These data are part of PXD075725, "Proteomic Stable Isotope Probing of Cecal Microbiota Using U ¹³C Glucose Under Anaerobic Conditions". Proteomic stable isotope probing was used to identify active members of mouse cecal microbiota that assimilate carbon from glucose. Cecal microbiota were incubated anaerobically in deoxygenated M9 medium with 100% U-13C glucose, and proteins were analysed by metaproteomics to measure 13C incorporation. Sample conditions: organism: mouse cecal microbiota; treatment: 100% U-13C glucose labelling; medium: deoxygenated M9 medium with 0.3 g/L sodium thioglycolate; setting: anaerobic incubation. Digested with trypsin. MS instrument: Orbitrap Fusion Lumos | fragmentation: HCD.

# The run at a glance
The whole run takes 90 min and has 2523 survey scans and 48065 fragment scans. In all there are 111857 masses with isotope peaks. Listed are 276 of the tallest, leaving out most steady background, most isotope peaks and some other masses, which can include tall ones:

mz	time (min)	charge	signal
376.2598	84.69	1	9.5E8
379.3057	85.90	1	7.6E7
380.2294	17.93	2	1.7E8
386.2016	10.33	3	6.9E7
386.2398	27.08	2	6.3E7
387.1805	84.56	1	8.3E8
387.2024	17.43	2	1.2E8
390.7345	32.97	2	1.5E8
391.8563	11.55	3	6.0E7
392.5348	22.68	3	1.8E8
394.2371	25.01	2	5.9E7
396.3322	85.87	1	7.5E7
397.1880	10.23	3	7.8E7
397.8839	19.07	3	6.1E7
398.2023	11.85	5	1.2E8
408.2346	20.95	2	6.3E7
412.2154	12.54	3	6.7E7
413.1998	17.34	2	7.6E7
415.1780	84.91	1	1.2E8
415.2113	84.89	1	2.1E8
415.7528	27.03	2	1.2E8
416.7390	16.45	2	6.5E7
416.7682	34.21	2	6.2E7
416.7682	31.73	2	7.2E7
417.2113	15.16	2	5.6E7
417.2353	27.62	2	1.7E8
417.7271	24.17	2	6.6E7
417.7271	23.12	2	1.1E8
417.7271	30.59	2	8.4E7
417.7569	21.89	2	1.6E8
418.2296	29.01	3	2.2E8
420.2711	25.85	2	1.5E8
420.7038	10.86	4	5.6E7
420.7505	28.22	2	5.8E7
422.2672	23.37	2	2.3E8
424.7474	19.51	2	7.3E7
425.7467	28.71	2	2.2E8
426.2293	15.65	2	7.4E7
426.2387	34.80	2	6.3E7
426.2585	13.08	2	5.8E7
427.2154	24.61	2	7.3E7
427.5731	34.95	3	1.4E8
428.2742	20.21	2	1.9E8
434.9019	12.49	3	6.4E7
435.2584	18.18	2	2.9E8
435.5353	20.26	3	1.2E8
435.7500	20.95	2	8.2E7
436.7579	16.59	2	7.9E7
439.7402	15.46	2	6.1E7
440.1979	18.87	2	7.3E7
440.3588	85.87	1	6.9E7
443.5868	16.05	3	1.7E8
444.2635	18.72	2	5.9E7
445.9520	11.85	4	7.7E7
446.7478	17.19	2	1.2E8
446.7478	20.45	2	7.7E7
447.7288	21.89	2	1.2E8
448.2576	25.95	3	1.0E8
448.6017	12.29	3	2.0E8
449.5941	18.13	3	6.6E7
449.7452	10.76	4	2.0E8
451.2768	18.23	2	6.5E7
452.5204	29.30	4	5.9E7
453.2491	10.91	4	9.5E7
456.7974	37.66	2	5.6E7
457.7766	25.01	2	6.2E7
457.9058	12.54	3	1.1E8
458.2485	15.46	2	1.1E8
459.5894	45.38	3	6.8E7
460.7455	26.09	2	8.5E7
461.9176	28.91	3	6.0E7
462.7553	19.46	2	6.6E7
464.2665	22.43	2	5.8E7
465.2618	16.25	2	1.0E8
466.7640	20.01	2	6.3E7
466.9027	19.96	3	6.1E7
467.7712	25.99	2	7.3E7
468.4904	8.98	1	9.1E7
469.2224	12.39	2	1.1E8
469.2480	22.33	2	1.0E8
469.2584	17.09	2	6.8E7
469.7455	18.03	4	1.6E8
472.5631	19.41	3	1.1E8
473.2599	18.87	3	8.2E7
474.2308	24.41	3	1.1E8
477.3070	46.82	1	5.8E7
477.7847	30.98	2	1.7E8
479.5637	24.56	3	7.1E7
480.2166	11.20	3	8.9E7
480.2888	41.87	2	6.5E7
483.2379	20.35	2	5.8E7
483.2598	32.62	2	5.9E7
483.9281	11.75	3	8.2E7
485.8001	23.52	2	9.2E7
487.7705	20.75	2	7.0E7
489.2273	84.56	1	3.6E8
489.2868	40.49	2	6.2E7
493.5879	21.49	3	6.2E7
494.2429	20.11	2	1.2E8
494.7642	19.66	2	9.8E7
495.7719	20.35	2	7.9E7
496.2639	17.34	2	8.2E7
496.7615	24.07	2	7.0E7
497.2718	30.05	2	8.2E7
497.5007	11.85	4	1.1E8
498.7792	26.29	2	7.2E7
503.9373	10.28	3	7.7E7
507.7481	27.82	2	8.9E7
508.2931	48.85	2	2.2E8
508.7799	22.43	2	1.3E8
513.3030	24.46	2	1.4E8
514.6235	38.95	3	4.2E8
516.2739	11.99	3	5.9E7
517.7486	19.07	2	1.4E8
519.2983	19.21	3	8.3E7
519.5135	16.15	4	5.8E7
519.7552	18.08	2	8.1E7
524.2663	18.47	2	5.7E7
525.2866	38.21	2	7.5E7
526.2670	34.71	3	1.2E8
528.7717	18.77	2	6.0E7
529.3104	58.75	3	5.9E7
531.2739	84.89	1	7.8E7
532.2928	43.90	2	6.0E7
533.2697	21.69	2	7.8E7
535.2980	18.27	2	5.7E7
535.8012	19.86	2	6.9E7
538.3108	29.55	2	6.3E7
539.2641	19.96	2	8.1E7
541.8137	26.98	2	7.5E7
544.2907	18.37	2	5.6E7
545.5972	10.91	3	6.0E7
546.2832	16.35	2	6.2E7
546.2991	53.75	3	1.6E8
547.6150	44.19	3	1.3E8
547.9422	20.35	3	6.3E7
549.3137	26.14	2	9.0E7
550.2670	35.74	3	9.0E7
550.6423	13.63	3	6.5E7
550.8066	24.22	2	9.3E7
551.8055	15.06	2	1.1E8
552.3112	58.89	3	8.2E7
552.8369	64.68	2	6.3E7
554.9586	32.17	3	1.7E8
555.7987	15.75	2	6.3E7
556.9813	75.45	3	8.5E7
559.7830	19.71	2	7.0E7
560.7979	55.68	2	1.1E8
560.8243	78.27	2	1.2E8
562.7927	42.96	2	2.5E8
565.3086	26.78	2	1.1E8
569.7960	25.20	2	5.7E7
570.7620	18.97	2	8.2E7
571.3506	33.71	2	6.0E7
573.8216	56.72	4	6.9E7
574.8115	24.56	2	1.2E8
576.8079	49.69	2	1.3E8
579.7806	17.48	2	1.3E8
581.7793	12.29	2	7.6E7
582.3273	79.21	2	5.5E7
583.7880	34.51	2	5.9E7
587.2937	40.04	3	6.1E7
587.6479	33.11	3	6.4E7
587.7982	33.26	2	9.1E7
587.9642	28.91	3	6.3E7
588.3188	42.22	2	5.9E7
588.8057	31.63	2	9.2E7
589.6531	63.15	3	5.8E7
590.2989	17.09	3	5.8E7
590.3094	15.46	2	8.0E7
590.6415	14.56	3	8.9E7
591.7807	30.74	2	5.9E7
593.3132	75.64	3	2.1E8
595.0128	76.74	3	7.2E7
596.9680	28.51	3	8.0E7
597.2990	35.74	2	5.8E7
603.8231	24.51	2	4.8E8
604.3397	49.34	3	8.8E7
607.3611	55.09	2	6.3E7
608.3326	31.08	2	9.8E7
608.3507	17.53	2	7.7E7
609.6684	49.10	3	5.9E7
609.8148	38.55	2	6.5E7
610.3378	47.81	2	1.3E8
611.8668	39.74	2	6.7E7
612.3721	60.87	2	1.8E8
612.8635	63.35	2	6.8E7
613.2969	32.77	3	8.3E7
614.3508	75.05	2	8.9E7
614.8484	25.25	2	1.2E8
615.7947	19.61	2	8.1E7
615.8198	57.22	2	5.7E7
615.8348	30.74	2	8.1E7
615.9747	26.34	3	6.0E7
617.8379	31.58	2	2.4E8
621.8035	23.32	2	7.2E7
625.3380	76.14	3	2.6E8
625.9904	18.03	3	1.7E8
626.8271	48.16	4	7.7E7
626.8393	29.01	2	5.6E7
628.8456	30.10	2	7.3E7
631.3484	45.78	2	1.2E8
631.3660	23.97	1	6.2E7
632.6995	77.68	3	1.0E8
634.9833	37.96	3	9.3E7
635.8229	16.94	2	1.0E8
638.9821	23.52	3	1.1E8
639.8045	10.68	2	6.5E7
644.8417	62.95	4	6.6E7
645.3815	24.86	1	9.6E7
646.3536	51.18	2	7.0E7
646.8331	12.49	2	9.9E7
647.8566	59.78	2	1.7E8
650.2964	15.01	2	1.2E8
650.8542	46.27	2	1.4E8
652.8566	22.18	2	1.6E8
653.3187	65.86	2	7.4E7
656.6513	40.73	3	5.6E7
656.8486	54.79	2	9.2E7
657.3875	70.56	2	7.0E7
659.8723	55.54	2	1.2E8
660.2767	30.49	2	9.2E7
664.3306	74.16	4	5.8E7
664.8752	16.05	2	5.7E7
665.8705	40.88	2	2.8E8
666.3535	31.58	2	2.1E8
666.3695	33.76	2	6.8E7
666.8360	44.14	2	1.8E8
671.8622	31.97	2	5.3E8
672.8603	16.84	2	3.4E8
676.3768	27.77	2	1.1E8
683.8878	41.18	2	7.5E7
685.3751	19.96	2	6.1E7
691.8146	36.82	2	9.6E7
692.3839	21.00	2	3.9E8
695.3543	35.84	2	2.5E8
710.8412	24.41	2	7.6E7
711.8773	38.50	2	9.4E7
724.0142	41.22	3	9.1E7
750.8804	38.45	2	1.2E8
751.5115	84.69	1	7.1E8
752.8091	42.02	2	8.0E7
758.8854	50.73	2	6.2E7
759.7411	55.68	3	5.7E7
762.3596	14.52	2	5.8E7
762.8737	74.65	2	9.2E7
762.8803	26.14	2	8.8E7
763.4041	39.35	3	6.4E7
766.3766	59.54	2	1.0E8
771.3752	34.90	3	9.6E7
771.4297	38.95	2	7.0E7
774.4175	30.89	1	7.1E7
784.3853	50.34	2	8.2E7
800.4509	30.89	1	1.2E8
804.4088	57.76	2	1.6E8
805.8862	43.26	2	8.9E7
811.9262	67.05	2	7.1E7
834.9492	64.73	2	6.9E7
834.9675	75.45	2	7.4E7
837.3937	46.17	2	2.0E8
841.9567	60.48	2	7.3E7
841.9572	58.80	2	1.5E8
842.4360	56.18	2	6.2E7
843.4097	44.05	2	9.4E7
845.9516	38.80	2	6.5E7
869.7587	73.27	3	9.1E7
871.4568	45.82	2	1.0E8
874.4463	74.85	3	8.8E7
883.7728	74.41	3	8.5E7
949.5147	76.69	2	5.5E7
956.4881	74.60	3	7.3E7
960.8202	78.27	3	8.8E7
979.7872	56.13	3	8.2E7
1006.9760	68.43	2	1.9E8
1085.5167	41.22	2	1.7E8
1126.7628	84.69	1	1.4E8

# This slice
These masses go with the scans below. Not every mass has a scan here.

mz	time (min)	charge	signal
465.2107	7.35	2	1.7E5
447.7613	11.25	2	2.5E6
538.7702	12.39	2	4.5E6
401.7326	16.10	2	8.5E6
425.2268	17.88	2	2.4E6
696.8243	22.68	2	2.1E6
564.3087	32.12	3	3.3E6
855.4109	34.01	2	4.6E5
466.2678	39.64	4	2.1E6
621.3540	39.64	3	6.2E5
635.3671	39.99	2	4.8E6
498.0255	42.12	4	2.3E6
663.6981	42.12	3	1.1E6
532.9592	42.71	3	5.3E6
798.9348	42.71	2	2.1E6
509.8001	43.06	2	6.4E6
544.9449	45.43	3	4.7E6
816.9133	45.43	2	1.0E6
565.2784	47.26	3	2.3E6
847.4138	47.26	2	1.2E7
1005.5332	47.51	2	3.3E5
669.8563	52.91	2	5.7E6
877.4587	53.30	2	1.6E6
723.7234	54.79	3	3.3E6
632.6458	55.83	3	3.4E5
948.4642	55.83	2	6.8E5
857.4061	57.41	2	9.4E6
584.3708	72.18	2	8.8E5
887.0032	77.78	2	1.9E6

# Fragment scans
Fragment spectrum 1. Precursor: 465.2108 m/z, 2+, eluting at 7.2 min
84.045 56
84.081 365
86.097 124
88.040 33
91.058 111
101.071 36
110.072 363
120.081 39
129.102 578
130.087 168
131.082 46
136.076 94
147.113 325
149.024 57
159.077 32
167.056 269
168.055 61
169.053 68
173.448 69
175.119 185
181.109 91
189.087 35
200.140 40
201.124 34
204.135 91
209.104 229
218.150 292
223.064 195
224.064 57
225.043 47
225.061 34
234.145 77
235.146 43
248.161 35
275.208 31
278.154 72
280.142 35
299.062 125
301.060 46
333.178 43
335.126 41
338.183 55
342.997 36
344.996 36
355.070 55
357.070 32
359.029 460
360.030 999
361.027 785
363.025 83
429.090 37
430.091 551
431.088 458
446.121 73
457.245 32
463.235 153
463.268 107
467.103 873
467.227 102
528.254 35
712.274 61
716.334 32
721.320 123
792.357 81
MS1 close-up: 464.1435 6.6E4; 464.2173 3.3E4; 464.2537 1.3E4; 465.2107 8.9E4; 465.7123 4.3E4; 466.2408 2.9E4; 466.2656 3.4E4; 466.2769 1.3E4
Assignments:
147.11	y1
218.15	y2
333.18	y3
721.32	y7
792.36	y8
209.10	b2
280.14	b3
712.27	b7
129.10	y1-H2O
130.09	y1-NH3
200.14	y2-H2O
201.12	y2-NH3
181.11	a2
84.05	E-H2O immonium
84.08	K-NH3 immonium
88.04	D immonium
110.07	H immonium
Peptide call: HAAMGEDAK (99%)

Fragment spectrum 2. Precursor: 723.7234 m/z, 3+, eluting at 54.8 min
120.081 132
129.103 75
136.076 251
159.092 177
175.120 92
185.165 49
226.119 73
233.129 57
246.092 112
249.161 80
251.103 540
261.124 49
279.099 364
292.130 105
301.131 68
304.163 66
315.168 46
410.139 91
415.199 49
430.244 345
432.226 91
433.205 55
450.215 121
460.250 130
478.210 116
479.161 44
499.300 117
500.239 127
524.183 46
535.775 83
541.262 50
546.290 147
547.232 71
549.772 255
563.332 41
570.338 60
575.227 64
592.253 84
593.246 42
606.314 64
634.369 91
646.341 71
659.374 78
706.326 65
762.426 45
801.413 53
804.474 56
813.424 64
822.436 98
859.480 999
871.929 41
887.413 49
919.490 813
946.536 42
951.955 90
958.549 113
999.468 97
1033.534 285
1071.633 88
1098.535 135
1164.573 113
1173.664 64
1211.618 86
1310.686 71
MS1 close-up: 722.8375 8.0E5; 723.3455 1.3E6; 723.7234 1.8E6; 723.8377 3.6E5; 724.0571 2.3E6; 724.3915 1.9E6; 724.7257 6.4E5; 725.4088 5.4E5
Assignments:
175.12	y1
563.33	y5
634.37	y6
762.43	y7
859.48	y8
430.24	y8^2
958.55	y9
1071.63	y10
999.47	b9
500.24	b9^2
1098.54	b10
549.77	b10^2
1211.62	b11
606.31	b11^2
1310.69	b12
541.26	b10-NH3^2
120.08	F immonium
Peptide call: LQHSSQFGNVLVPQAGFIAR (90%)

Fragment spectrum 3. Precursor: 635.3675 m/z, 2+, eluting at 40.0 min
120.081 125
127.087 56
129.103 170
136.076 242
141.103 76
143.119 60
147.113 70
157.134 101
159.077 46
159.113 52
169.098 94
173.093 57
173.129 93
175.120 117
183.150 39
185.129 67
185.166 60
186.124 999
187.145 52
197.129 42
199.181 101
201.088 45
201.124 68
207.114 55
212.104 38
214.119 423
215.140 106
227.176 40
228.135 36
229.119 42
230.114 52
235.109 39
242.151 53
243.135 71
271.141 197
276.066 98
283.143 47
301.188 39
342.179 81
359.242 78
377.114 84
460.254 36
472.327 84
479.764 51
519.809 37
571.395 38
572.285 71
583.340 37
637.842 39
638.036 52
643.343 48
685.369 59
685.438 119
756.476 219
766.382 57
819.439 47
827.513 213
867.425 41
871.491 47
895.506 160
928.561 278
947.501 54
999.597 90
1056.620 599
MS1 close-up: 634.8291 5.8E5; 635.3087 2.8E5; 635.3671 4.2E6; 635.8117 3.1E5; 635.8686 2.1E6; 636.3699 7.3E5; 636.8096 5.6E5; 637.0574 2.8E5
Assignments:
175.12	y1
359.24	y3
472.33	y4
571.40	y5
685.44	y6
756.48	y7
827.51	y8
928.56	y9
999.60	y10
1056.62	y11
214.12	b2
271.14	b3
342.18	b4
519.81	y11-H2O^2
186.12	a2
157.13	int(IA-CO)
173.09	int(AT)
185.13	int(IA)
212.10	int(GAT-H2O)
228.14	int(VGA)
230.11	int(GAT)
Peptide call: NVGATAANVIALR (99%)

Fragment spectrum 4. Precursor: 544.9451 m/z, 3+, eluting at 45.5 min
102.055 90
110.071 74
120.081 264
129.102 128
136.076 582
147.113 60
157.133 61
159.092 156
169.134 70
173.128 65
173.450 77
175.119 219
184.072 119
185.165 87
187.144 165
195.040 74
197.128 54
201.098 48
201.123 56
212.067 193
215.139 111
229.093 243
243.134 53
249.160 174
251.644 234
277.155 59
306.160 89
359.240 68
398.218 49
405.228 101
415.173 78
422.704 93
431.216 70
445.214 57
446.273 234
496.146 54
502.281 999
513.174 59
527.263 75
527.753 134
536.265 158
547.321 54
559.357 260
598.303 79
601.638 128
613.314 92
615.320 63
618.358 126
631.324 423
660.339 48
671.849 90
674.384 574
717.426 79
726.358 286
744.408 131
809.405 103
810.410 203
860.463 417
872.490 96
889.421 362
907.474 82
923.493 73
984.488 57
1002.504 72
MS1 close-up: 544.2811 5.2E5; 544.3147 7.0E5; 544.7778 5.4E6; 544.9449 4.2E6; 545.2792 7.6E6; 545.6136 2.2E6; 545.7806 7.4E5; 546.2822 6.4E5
Assignments:
175.12	y1
306.16	y2
405.23	y3
502.28	y4
251.64	y4^2
631.32	y5
744.41	y6
907.47	y7
398.22	b3
527.26	b4
598.30	b5
726.36	b6
889.42	b7
445.21	b7^2
1002.50	b8
243.13	y4-NH3^2
613.31	y5-H2O
984.49	b8-H2O
169.13	int(PV-CO)
197.13	int(PV)
249.16	int(YL-CO)
277.16	int(YL)
102.06	E immonium
110.07	H immonium
120.08	F immonium
136.08	Y immonium
Peptide call: FLHEAQYLEPVMR (99%)

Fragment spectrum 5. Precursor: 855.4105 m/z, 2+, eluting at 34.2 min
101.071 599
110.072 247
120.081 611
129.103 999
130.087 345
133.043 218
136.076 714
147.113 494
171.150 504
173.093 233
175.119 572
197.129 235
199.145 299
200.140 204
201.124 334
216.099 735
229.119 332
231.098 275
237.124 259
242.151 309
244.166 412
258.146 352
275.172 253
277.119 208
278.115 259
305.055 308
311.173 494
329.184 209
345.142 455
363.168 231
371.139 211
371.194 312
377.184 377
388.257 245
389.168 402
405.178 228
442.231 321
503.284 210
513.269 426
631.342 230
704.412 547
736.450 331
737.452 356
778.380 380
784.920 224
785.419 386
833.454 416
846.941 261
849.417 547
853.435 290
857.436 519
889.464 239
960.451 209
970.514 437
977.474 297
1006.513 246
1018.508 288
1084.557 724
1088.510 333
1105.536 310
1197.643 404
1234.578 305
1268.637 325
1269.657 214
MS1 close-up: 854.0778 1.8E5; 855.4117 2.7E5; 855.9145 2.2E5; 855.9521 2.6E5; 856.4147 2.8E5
Assignments:
147.11	y1
275.17	y2
388.26	y3
503.28	y4
631.34	y5
778.38	y6
849.42	y7
977.47	y8
1105.54	y9
1234.58	y10
201.12	b2
329.18	b3
129.10	y1-H2O
130.09	y1-NH3
258.15	y2-NH3
785.42	y7-CH4SO
960.45	y8-NH3
1088.51	y9-NH3
311.17	b3-H2O
363.17	int(SQF)
405.18	int(QFE)
101.07	Q immonium
120.08	F immonium
Peptide call: ISQFEQQAM[Oxidation]QDLQK (99%)

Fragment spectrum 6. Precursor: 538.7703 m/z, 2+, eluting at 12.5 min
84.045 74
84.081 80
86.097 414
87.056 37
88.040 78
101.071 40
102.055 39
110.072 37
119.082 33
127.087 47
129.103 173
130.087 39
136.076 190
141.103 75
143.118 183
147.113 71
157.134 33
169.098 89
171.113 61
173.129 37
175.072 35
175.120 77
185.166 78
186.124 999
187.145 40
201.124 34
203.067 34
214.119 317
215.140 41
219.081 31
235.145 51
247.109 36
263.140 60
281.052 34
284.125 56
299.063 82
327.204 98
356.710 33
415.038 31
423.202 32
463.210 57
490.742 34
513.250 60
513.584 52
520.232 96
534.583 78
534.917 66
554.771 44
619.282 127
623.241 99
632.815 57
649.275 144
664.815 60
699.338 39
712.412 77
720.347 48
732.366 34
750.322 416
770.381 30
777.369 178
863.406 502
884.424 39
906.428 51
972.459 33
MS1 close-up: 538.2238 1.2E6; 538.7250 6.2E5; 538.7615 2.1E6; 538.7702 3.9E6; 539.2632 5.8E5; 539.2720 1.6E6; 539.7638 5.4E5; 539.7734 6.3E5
Assignments:
175.12	y1
619.28	y5
732.37	y6
906.43	y8
171.11	b2
143.12	a2
84.05	Q-NH3 immonium
86.10	L/I immonium
87.06	N immonium
88.04	D immonium
101.07	Q immonium
Peptide call: GLSSISDNQR (90%)

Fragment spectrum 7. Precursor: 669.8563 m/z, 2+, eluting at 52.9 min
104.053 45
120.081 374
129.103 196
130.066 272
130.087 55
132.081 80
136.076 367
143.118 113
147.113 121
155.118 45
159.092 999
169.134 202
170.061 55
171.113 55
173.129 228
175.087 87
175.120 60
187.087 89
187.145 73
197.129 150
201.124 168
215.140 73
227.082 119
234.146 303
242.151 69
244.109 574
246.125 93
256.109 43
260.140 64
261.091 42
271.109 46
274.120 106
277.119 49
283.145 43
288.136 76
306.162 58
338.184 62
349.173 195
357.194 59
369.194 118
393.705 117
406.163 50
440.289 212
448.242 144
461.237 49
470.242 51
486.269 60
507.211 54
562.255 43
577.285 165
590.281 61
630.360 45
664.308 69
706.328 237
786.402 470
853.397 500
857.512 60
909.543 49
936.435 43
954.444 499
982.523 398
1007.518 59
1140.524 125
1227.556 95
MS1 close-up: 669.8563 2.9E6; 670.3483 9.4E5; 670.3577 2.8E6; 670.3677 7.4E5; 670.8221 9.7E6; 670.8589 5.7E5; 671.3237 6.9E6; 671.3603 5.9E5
Assignments:
147.11	y1
461.24	y5
590.28	y6
786.40	y8
393.71	y8^2
982.52	y10
244.11	b2
357.19	b3
129.10	y1-H2O
130.09	y1-NH3
159.09	W immonium
Peptide call: WGIPVPVEGAEGK (99%)
Likely co-fragmented peptide: LSWTFEEVDSK [z=2] - b2 201.12, y2 234.15, y3 349.17, y4 448.24, y5 577.29, y6 706.33, y7 853.40, y8 954.44, y9 1140.52, y10 1227.56

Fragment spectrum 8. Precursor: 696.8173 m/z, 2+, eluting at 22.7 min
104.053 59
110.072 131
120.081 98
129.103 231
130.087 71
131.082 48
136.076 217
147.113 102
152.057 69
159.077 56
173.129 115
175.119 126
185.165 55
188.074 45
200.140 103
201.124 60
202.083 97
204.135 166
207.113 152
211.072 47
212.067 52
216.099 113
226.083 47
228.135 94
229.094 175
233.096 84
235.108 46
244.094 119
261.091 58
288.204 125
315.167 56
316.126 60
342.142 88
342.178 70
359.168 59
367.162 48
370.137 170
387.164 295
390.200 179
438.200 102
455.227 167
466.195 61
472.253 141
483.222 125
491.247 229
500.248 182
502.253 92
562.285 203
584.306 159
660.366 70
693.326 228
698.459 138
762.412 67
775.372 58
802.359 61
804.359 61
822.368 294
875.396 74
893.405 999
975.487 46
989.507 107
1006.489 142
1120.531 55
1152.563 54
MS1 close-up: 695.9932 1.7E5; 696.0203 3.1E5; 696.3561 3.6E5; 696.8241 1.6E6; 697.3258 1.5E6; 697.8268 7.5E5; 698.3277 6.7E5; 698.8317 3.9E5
Assignments: nothing assigned
Peptide call: unknown
Several fragments fit a peptide of similar m/z: ASNNIAEMATGEGK [z=2] - y1 147.11, b2 159.08, y2 204.14, b4 387.16, y4 390.20, y5 491.25, b5 500.25, y6 562.29, y7 693.33, y8 822.37, y9 893.41, y10 1006.49, y11 1120.53

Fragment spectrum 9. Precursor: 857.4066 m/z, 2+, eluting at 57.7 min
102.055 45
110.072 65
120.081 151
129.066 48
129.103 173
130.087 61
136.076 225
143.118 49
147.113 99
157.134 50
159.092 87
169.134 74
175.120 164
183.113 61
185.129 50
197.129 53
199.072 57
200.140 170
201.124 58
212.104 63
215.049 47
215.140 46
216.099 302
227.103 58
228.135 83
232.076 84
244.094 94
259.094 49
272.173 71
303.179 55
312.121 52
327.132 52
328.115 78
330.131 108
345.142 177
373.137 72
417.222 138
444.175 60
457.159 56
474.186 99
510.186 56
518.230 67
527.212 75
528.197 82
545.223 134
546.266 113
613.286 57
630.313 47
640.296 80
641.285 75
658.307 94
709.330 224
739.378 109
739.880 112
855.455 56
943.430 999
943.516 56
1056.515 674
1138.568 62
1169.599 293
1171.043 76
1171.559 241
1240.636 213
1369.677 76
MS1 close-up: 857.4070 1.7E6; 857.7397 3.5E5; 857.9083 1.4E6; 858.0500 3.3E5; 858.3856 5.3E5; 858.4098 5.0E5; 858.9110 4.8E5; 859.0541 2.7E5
Assignments:
175.12	y1
303.18	y2
417.22	y3
546.27	y4
709.33	y5
943.43	y7
1056.52	y8
1169.60	y9
1240.64	y10
1369.68	y11
216.10	b2
345.14	b3
474.19	b4
545.22	b5
658.31	b6
199.07	b2-NH3
327.13	b3-H2O
328.12	b3-NH3
457.16	b4-NH3
527.21	b5-H2O
528.20	b5-NH3
640.30	b6-H2O
641.29	b6-NH3
630.31	a6
157.13	int(AL-CO)
183.11	int(LS-H2O)
185.13	int(AL)
201.12	int(LS)
244.09	int(NE)
259.09	int(EE)
312.12	int(EEA-H2O)
330.13	int(EEA)
373.14	int(NEE)
444.18	int(NEEA)
102.06	E immonium
120.08	F immonium
136.08	Y immonium
Peptide call: TNEEALLSFYENQR (99%)

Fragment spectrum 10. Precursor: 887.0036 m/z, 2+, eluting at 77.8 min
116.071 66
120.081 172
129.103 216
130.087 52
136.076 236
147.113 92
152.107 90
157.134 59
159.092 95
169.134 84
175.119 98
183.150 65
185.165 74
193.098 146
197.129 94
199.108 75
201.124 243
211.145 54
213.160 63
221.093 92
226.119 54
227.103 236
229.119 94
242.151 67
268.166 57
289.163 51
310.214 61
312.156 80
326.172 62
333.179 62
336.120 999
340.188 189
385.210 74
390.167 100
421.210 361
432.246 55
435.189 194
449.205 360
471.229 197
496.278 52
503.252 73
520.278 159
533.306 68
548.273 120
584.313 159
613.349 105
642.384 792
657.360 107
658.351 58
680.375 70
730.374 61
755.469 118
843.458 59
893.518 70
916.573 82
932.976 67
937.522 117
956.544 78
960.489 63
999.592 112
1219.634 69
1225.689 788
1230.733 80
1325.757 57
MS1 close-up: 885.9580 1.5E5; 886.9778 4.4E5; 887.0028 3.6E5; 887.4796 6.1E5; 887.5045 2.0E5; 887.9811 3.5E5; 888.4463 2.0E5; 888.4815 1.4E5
Assignments:
147.11	y1
916.57	y8
1230.73	y11
130.09	y1-NH3
129.10	a2
Peptide call: GVGTEVNSILSLETILK (60%); something unlisted (40%)

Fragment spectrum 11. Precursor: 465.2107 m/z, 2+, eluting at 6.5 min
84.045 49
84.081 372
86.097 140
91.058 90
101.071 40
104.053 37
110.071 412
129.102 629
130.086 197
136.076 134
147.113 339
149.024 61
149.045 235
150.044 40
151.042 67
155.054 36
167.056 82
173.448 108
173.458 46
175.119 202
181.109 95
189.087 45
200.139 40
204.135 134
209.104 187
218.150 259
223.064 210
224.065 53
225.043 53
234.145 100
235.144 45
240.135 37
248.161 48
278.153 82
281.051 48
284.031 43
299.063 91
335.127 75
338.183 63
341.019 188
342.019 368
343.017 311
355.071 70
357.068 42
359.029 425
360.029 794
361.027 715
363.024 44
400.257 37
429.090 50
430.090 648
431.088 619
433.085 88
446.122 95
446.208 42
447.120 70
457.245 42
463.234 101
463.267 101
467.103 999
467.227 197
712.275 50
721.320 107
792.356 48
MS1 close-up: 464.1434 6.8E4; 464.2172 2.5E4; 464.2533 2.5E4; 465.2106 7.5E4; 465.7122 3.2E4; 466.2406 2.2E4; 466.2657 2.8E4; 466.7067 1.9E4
The same precursor as scan 1. Shared peaks include that scan's b2, b7, y1, y2, y7 and y8.
Assignments:
147.11	y1
218.15	y2
721.32	y7
792.36	y8
209.10	b2
712.28	b7
129.10	y1-H2O
130.09	y1-NH3
200.14	y2-H2O
181.11	a2
84.05	E-H2O immonium
84.08	K-NH3 immonium
104.05	M immonium
110.07	H immonium
Peptide call: HAAMGEDAK (99%)

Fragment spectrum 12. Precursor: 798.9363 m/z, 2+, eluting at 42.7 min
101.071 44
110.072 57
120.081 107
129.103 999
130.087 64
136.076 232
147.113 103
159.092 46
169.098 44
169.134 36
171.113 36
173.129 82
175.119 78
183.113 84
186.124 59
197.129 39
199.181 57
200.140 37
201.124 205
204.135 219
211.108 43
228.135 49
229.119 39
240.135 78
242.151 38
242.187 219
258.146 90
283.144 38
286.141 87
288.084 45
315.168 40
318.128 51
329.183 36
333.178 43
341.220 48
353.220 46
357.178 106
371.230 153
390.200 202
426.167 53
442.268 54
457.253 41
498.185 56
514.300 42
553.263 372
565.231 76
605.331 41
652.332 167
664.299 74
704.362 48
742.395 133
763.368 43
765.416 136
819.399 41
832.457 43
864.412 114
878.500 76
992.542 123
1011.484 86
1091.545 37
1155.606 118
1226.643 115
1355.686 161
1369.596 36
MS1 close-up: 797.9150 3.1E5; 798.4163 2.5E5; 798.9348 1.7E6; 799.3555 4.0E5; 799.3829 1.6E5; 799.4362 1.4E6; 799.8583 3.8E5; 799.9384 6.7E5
Assignments:
147.11	y1
204.14	y2
333.18	y3
390.20	y4
553.26	y5
652.33	y6
765.42	y7
878.50	y8
992.54	y9
1155.61	y10
1226.64	y11
1355.69	y12
742.40	y13^2
242.19	b2
371.23	b3
442.27	b4
605.33	b5
832.46	b7
129.10	y1-H2O
130.09	y1-NH3
186.12	y2-H2O
315.17	y3-H2O
353.22	b3-H2O
514.30	b9-NH3^2
200.14	int(NL-CO)
228.14	int(NL)
240.14	int(KE-H2O)
258.15	int(KE)
329.18	int(KEA)
341.22	int(NLL)
136.08	Y immonium
Peptide call: LKEAYNLLVYGEGK (99%)
Likely co-fragmented peptide: EVGDDAFTVVC[Carbamidomethyl]EEK [z=2] - b2 229.12, b3 286.14, y4 565.23, y5 664.30, y6 763.37, y7 864.41, y8 1011.48, y12 1369.60

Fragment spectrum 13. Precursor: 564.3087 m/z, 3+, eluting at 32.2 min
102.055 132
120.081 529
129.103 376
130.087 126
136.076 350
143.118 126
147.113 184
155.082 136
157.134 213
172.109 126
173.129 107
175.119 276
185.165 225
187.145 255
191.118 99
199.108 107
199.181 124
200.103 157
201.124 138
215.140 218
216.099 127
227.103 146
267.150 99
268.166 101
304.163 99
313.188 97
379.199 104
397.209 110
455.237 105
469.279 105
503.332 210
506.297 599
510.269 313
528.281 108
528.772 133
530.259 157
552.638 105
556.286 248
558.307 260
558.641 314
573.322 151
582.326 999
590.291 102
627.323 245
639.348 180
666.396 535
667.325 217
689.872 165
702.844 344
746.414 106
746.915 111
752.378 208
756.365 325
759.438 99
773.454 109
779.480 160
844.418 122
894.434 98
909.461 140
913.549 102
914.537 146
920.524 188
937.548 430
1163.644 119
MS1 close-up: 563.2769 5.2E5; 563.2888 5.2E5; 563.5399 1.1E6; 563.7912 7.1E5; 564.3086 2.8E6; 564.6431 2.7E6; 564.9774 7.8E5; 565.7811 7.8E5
Assignments:
175.12	y1
503.33	y4
666.40	y5
779.48	y6
937.55	y8
469.28	y8^2
1163.64	y10
582.33	y10^2
639.35	y11^2
689.87	y12^2
746.41	y13^2
200.10	b2
313.19	b3
528.28	b5
920.52	y8-NH3
573.32	y10-H2O^2
397.21	b4-NH3
510.27	b5-H2O
894.43	b9-H2O
172.11	a2
558.31	precursor-H2O^3
173.13	int(SI-CO)
187.15	int(IT-CO)
199.11	int(PE-CO)
201.12	int(SI)
215.14	int(IT)
216.10	int(TN)
227.10	int(PE)
102.06	E immonium
136.08	Y immonium
558.64	precursor-H2O^3 13C
746.92	y13^2 13C
Peptide call: QAITNPEGTIYSIKR (99%)

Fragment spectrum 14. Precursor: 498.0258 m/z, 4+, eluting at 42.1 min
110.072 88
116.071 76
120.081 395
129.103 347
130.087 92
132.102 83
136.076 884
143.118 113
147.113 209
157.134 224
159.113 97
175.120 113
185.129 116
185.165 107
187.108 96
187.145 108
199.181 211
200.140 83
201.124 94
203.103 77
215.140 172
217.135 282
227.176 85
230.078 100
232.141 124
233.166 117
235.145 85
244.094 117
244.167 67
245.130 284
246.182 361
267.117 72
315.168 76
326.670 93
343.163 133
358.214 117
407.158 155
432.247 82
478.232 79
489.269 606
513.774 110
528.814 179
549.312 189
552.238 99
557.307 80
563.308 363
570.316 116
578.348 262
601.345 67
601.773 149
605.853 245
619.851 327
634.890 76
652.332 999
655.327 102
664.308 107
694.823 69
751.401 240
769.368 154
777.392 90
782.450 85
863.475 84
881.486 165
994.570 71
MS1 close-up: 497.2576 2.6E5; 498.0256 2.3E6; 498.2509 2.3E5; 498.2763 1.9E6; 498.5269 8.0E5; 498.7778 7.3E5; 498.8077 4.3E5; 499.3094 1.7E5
Assignments:
147.11	y1
246.18	y2
432.25	y4
489.27	y5
652.33	y6
326.67	y6^2
751.40	y7
881.49	b8
563.31	b10^2
619.85	b11^2
129.10	y1-H2O
130.09	y1-NH3
863.48	b8-H2O
187.15	int(TL-CO)
215.14	int(TL)
217.14	int(PF-CO)
244.09	int(GAD)
245.13	int(PF)
343.16	int(GADV)
358.21	int(PFI)
407.16	int(YGAD)
110.07	H immonium
120.08	F immonium
136.08	Y immonium
Peptide call: TSHTLNKVPFIVYGADVK (90%)

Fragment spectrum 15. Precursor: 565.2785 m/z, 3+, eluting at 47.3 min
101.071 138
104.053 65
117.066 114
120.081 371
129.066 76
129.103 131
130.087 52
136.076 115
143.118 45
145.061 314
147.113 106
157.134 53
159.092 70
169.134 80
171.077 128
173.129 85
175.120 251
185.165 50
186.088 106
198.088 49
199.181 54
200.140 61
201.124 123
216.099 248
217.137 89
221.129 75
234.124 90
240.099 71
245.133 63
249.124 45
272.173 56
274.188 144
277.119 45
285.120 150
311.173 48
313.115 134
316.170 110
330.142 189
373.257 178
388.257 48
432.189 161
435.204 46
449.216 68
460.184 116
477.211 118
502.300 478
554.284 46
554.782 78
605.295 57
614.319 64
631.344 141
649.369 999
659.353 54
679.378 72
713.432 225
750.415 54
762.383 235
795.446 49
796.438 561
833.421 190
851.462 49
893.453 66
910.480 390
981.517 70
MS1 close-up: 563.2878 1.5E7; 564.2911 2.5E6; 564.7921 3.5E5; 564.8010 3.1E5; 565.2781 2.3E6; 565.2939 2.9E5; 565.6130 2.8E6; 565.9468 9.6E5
Against scan 5, this peptide measures about 15.99 Da lighter. The peaks in common include scan 5's b2, y1, y3 and y5. Shifted by that mass: that scan's y6 to 762.38, y7 to 833.42.
Assignments:
147.11	y1
388.26	y3
631.34	y5
762.38	y6
833.42	y7
201.12	b2
605.30	b5
129.10	y1-H2O
130.09	y1-NH3
614.32	y5-NH3
311.17	b3-H2O
173.13	a2
101.07	Q immonium
104.05	M immonium
120.08	F immonium
Peptide call: ISQFEQQAMQDLQK (99%)

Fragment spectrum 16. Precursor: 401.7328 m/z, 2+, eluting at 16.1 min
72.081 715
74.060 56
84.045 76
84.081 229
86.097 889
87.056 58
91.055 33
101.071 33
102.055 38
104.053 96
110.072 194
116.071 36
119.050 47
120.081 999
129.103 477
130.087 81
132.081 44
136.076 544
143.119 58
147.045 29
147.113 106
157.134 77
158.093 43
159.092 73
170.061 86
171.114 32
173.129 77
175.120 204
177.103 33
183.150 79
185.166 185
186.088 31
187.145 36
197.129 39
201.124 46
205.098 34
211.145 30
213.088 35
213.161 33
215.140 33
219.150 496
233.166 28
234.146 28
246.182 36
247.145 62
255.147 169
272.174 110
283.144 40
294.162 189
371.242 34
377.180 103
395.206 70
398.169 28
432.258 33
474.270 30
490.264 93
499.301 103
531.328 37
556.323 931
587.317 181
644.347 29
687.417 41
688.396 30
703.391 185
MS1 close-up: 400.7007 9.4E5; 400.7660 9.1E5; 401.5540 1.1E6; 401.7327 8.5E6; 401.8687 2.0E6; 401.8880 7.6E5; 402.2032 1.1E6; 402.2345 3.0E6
Assignments:
175.12	y1
272.17	y2
371.24	y3
499.30	y5
556.32	y6
703.39	y7
247.15	b2
158.09	y1-NH3
255.15	y2-NH3
219.15	a2
143.12	int(AV-CO)
171.11	int(AV)
177.10	int(FG-CO)
186.09	int(GGA)
197.13	int(VP)
205.10	int(FG)
72.08	V immonium
120.08	F immonium
Peptide call: VFGGAVPR (90%)

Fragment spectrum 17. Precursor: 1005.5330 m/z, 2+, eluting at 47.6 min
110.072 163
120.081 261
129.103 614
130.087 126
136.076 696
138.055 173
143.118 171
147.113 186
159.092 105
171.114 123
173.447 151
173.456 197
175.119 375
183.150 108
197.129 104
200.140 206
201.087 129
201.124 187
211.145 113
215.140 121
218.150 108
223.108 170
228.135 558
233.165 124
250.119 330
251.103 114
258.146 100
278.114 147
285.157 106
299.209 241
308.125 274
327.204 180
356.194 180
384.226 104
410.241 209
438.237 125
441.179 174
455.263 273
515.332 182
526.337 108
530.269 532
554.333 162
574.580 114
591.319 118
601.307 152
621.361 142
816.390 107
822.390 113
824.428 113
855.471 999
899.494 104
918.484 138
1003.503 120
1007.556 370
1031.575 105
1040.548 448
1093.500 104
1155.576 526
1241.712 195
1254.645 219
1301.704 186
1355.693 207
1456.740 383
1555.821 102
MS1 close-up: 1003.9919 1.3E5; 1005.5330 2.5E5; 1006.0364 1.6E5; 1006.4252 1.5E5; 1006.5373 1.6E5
Assignments:
175.12	y1
515.33	y4
855.47	y8
1040.55	y10
1155.58	y11
1254.65	y12
1355.69	y13
1456.74	y14
1555.82	y15
171.11	b2
228.14	b3
327.20	b4
455.26	b5
554.33	b6
438.24	b5-NH3
143.12	a2
200.14	a3
299.21	a4
526.34	a6
285.16	int(GVQ)
356.19	int(AGVQ)
384.23	int(GVQV)
Peptide call: VAGVQVTTVDGQPGADINIR (99%)

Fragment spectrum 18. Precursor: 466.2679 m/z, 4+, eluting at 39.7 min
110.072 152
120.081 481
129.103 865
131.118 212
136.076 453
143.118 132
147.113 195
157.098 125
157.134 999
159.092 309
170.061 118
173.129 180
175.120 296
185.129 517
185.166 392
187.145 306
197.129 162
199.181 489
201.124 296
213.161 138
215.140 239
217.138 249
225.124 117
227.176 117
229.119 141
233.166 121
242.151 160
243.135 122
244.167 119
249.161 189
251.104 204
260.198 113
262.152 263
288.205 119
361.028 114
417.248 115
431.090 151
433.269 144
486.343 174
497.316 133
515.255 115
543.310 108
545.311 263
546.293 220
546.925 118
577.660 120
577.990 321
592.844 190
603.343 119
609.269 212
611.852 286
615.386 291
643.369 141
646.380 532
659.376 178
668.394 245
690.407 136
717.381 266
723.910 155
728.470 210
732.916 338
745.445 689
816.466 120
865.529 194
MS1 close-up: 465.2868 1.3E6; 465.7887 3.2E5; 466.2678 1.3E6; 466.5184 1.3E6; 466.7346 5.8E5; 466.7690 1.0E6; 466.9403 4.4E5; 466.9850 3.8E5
Assignments:
175.12	y1
486.34	y4
615.39	y5
728.47	y6
865.53	y7
433.27	y7^2
497.32	y8^2
611.85	y10^2
668.39	y11^2
732.92	y12^2
242.15	b2
603.34	y10-NH3^2
723.91	y12-H2O^2
225.12	b2-NH3
110.07	H immonium
Peptide call: LQGVEINDKHIEVIVR (99%)

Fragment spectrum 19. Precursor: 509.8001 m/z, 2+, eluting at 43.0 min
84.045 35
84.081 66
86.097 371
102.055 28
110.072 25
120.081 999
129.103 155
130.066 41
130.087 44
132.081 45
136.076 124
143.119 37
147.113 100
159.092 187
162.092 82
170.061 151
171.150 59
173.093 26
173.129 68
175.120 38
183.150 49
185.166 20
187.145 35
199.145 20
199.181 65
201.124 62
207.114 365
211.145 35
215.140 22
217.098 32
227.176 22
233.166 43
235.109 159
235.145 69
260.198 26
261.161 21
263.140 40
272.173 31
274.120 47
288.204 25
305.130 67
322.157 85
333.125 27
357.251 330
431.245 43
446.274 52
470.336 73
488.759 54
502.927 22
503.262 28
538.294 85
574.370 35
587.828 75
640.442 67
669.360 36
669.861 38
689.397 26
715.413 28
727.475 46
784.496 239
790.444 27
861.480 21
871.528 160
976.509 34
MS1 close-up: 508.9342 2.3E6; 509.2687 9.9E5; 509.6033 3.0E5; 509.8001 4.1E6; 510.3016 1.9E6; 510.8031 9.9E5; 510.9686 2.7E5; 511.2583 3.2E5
Assignments:
147.11	y1
260.20	y2
357.25	y3
470.34	y4
640.44	y6
727.48	y7
784.50	y8
871.53	y9
235.11	b2
129.10	y1-H2O
130.09	y1-NH3
217.10	b2-H2O
274.12	b3-H2O
207.11	a2
183.15	int(LP-CO)
199.18	int(IL-CO)
211.15	int(LP)
227.18	int(IL)
84.08	K-NH3 immonium
86.10	L/I immonium
120.08	F immonium
Peptide call: FSGSGILPLK (99%)

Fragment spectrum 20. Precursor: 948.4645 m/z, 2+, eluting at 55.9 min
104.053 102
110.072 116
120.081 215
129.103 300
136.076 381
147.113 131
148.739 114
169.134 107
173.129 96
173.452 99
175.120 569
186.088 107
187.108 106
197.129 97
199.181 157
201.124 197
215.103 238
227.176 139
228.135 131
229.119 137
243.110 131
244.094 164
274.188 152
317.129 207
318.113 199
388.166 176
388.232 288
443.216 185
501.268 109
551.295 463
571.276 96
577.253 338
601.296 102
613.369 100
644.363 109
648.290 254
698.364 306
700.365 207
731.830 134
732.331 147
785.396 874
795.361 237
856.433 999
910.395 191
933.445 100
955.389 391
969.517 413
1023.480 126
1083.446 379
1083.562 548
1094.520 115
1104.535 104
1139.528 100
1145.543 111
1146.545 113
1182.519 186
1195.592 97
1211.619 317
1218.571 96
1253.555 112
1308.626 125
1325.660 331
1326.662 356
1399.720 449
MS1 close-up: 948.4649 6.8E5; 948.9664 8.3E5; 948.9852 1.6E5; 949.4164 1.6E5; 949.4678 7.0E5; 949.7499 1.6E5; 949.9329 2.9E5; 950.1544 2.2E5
Assignments:
175.12	y1
274.19	y2
388.23	y3
551.30	y4
698.36	y5
785.40	y6
856.43	y7
969.52	y8
1083.56	y9
1211.62	y10
1325.66	y11
215.10	b2
443.22	b4
571.28	b5
1308.63	y11-NH3
795.36	b7-H2O
910.40	b8-NH3
1023.48	b9-NH3
1094.52	b10-NH3
187.11	a2
201.12	int(DI-CO)
228.14	int(NL)
229.12	int(DI)
243.11	int(QN)
244.09	int(DQ)
120.08	F immonium
136.08	Y immonium
1326.66	y11 13C
Peptide call: VDIDQNQNLASFYNVR (99%)

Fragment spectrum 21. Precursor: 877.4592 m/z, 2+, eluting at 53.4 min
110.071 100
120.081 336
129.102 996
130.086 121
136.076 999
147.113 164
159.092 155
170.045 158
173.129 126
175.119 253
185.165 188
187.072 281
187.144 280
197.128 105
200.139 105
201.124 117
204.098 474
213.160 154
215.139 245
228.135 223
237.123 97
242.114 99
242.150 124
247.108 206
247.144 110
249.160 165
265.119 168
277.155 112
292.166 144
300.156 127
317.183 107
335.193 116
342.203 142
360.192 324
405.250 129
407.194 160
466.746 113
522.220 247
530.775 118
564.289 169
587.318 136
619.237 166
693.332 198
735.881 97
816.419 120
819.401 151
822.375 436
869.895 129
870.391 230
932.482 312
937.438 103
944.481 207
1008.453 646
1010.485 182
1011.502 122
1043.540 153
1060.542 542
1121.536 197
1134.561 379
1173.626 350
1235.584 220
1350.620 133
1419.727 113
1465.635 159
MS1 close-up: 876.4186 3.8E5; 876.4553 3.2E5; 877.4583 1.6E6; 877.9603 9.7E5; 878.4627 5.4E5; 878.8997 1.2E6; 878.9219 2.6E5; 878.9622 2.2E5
Assignments:
204.10	y2
317.18	y3
292.17	b2
405.25	b3
819.40	b7
932.48	b8
466.75	b8^2
1060.54	b9
530.78	b9^2
1173.63	b10
587.32	b10^2
187.07	y2-NH3
300.16	y3-NH3
1419.73	b12-H2O
136.08	Y immonium
Peptide call: KYIADNNIQLYTINA (99%)

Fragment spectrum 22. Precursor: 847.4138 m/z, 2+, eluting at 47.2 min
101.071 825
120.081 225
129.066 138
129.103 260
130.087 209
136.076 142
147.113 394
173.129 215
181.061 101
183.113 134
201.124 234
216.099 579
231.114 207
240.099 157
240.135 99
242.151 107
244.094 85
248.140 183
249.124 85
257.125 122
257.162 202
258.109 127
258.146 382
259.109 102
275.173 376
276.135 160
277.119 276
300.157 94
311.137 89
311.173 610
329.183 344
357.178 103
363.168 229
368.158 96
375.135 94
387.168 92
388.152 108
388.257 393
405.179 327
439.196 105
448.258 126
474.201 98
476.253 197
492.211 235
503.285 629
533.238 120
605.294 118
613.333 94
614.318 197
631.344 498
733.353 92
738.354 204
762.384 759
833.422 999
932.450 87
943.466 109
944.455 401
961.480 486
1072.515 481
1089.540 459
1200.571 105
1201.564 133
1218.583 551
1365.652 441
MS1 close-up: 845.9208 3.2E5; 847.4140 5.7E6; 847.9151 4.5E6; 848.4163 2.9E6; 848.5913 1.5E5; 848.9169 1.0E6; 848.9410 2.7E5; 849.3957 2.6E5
Same neutral mass as scan 15, in a different charge state and at about the same time. Recurring here: that scan's b2, b5, y1, y3, y5, y6 and y7.
Assignments:
147.11	y1
275.17	y2
388.26	y3
503.29	y4
631.34	y5
762.38	y6
833.42	y7
961.48	y8
1089.54	y9
1218.58	y10
1365.65	y11
201.12	b2
329.18	b3
476.25	b4
605.29	b5
733.35	b6
932.45	b8
129.10	y1-H2O
130.09	y1-NH3
257.16	y2-H2O
258.15	y2-NH3
613.33	y5-H2O
614.32	y5-NH3
943.47	y8-H2O
944.46	y8-NH3
1072.52	y9-NH3
1200.57	y10-H2O
1201.56	y10-NH3
738.35	y12-H2O^2
183.11	b2-H2O
311.17	b3-H2O
173.13	a2
448.26	a4
216.10	int(SQ)
240.10	int(EQ-H2O)
242.15	int(LQ)
244.09	int(QD)
248.14	int(QF-CO)
249.12	int(FE-CO)
257.13	int(QQ)
258.11	int(EQ)
259.11	int(FE-H2O)
276.14	int(QF)
277.12	int(FE)
357.18	int(QDL)
363.17	int(SQF)
375.14	int(MQD)
387.17	int(QFE-H2O)
405.18	int(QFE)
492.21	int(SQFE)
533.24	int(QFEQ)
101.07	Q immonium
120.08	F immonium
Peptide call: ISQFEQQAMQDLQK (99%)

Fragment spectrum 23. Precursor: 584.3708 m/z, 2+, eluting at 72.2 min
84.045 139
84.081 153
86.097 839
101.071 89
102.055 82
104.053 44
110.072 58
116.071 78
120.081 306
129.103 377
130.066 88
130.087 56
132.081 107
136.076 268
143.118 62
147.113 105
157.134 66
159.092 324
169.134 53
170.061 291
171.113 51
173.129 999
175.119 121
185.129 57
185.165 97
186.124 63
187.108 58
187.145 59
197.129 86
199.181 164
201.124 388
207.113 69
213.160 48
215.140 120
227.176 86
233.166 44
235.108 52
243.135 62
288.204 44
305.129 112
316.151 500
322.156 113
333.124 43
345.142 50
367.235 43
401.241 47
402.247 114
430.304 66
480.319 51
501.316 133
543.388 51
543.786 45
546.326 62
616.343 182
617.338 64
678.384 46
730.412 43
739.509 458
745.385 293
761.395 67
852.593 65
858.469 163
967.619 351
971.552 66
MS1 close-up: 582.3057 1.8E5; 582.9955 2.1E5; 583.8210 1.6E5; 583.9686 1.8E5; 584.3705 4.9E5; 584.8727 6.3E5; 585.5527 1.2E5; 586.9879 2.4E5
Assignments:
147.11	y1
430.30	y4
543.39	y5
739.51	y7
852.59	y8
967.62	y9
201.12	b2
316.15	b3
129.10	y1-H2O
130.09	y1-NH3
173.13	a2
143.12	int(IG-CO)
169.13	int(PV-CO)
171.11	int(IG)
185.17	int(VI-CO)
197.13	int(PV)
199.18	int(II-CO)
213.16	int(VI)
227.18	int(II)
367.24	int(PVIG)
480.32	int(PVIGI)
84.08	K-NH3 immonium
86.10	L/I immonium
Peptide call: TVDLPVIGIIK (99%)

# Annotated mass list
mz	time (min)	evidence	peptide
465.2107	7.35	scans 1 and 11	HAAMGEDAK
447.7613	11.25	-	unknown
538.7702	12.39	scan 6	GLSSISDNQR
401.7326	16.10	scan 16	VFGGAVPR
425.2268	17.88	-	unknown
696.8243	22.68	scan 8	unknown
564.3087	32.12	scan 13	QAITNPEGTIYSIKR
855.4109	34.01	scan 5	ISQFEQQAM[Oxidation]QDLQK
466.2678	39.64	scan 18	LQGVEINDKHIEVIVR
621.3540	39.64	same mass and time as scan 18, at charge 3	LQGVEINDKHIEVIVR
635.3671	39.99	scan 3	NVGATAANVIALR
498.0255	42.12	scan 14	TSHTLNKVPFIVYGADVK
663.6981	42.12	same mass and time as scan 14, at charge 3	TSHTLNKVPFIVYGADVK
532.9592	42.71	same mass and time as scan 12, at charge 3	LKEAYNLLVYGEGK
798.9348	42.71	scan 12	LKEAYNLLVYGEGK
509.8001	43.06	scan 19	FSGSGILPLK
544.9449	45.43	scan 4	FLHEAQYLEPVMR
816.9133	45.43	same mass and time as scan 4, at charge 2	FLHEAQYLEPVMR
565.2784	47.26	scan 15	ISQFEQQAMQDLQK
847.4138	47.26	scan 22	ISQFEQQAMQDLQK
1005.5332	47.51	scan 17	VAGVQVTTVDGQPGADINIR
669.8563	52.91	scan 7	WGIPVPVEGAEGK
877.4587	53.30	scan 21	KYIADNNIQLYTINA
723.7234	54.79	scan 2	LQHSSQFGNVLVPQAGFIAR
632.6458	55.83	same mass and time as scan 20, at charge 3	VDIDQNQNLASFYNVR
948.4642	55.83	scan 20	VDIDQNQNLASFYNVR
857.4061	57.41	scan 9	TNEEALLSFYENQR
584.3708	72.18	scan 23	TVDLPVIGIIK
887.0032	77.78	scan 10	GVGTEVNSILSLETILK (uncertain)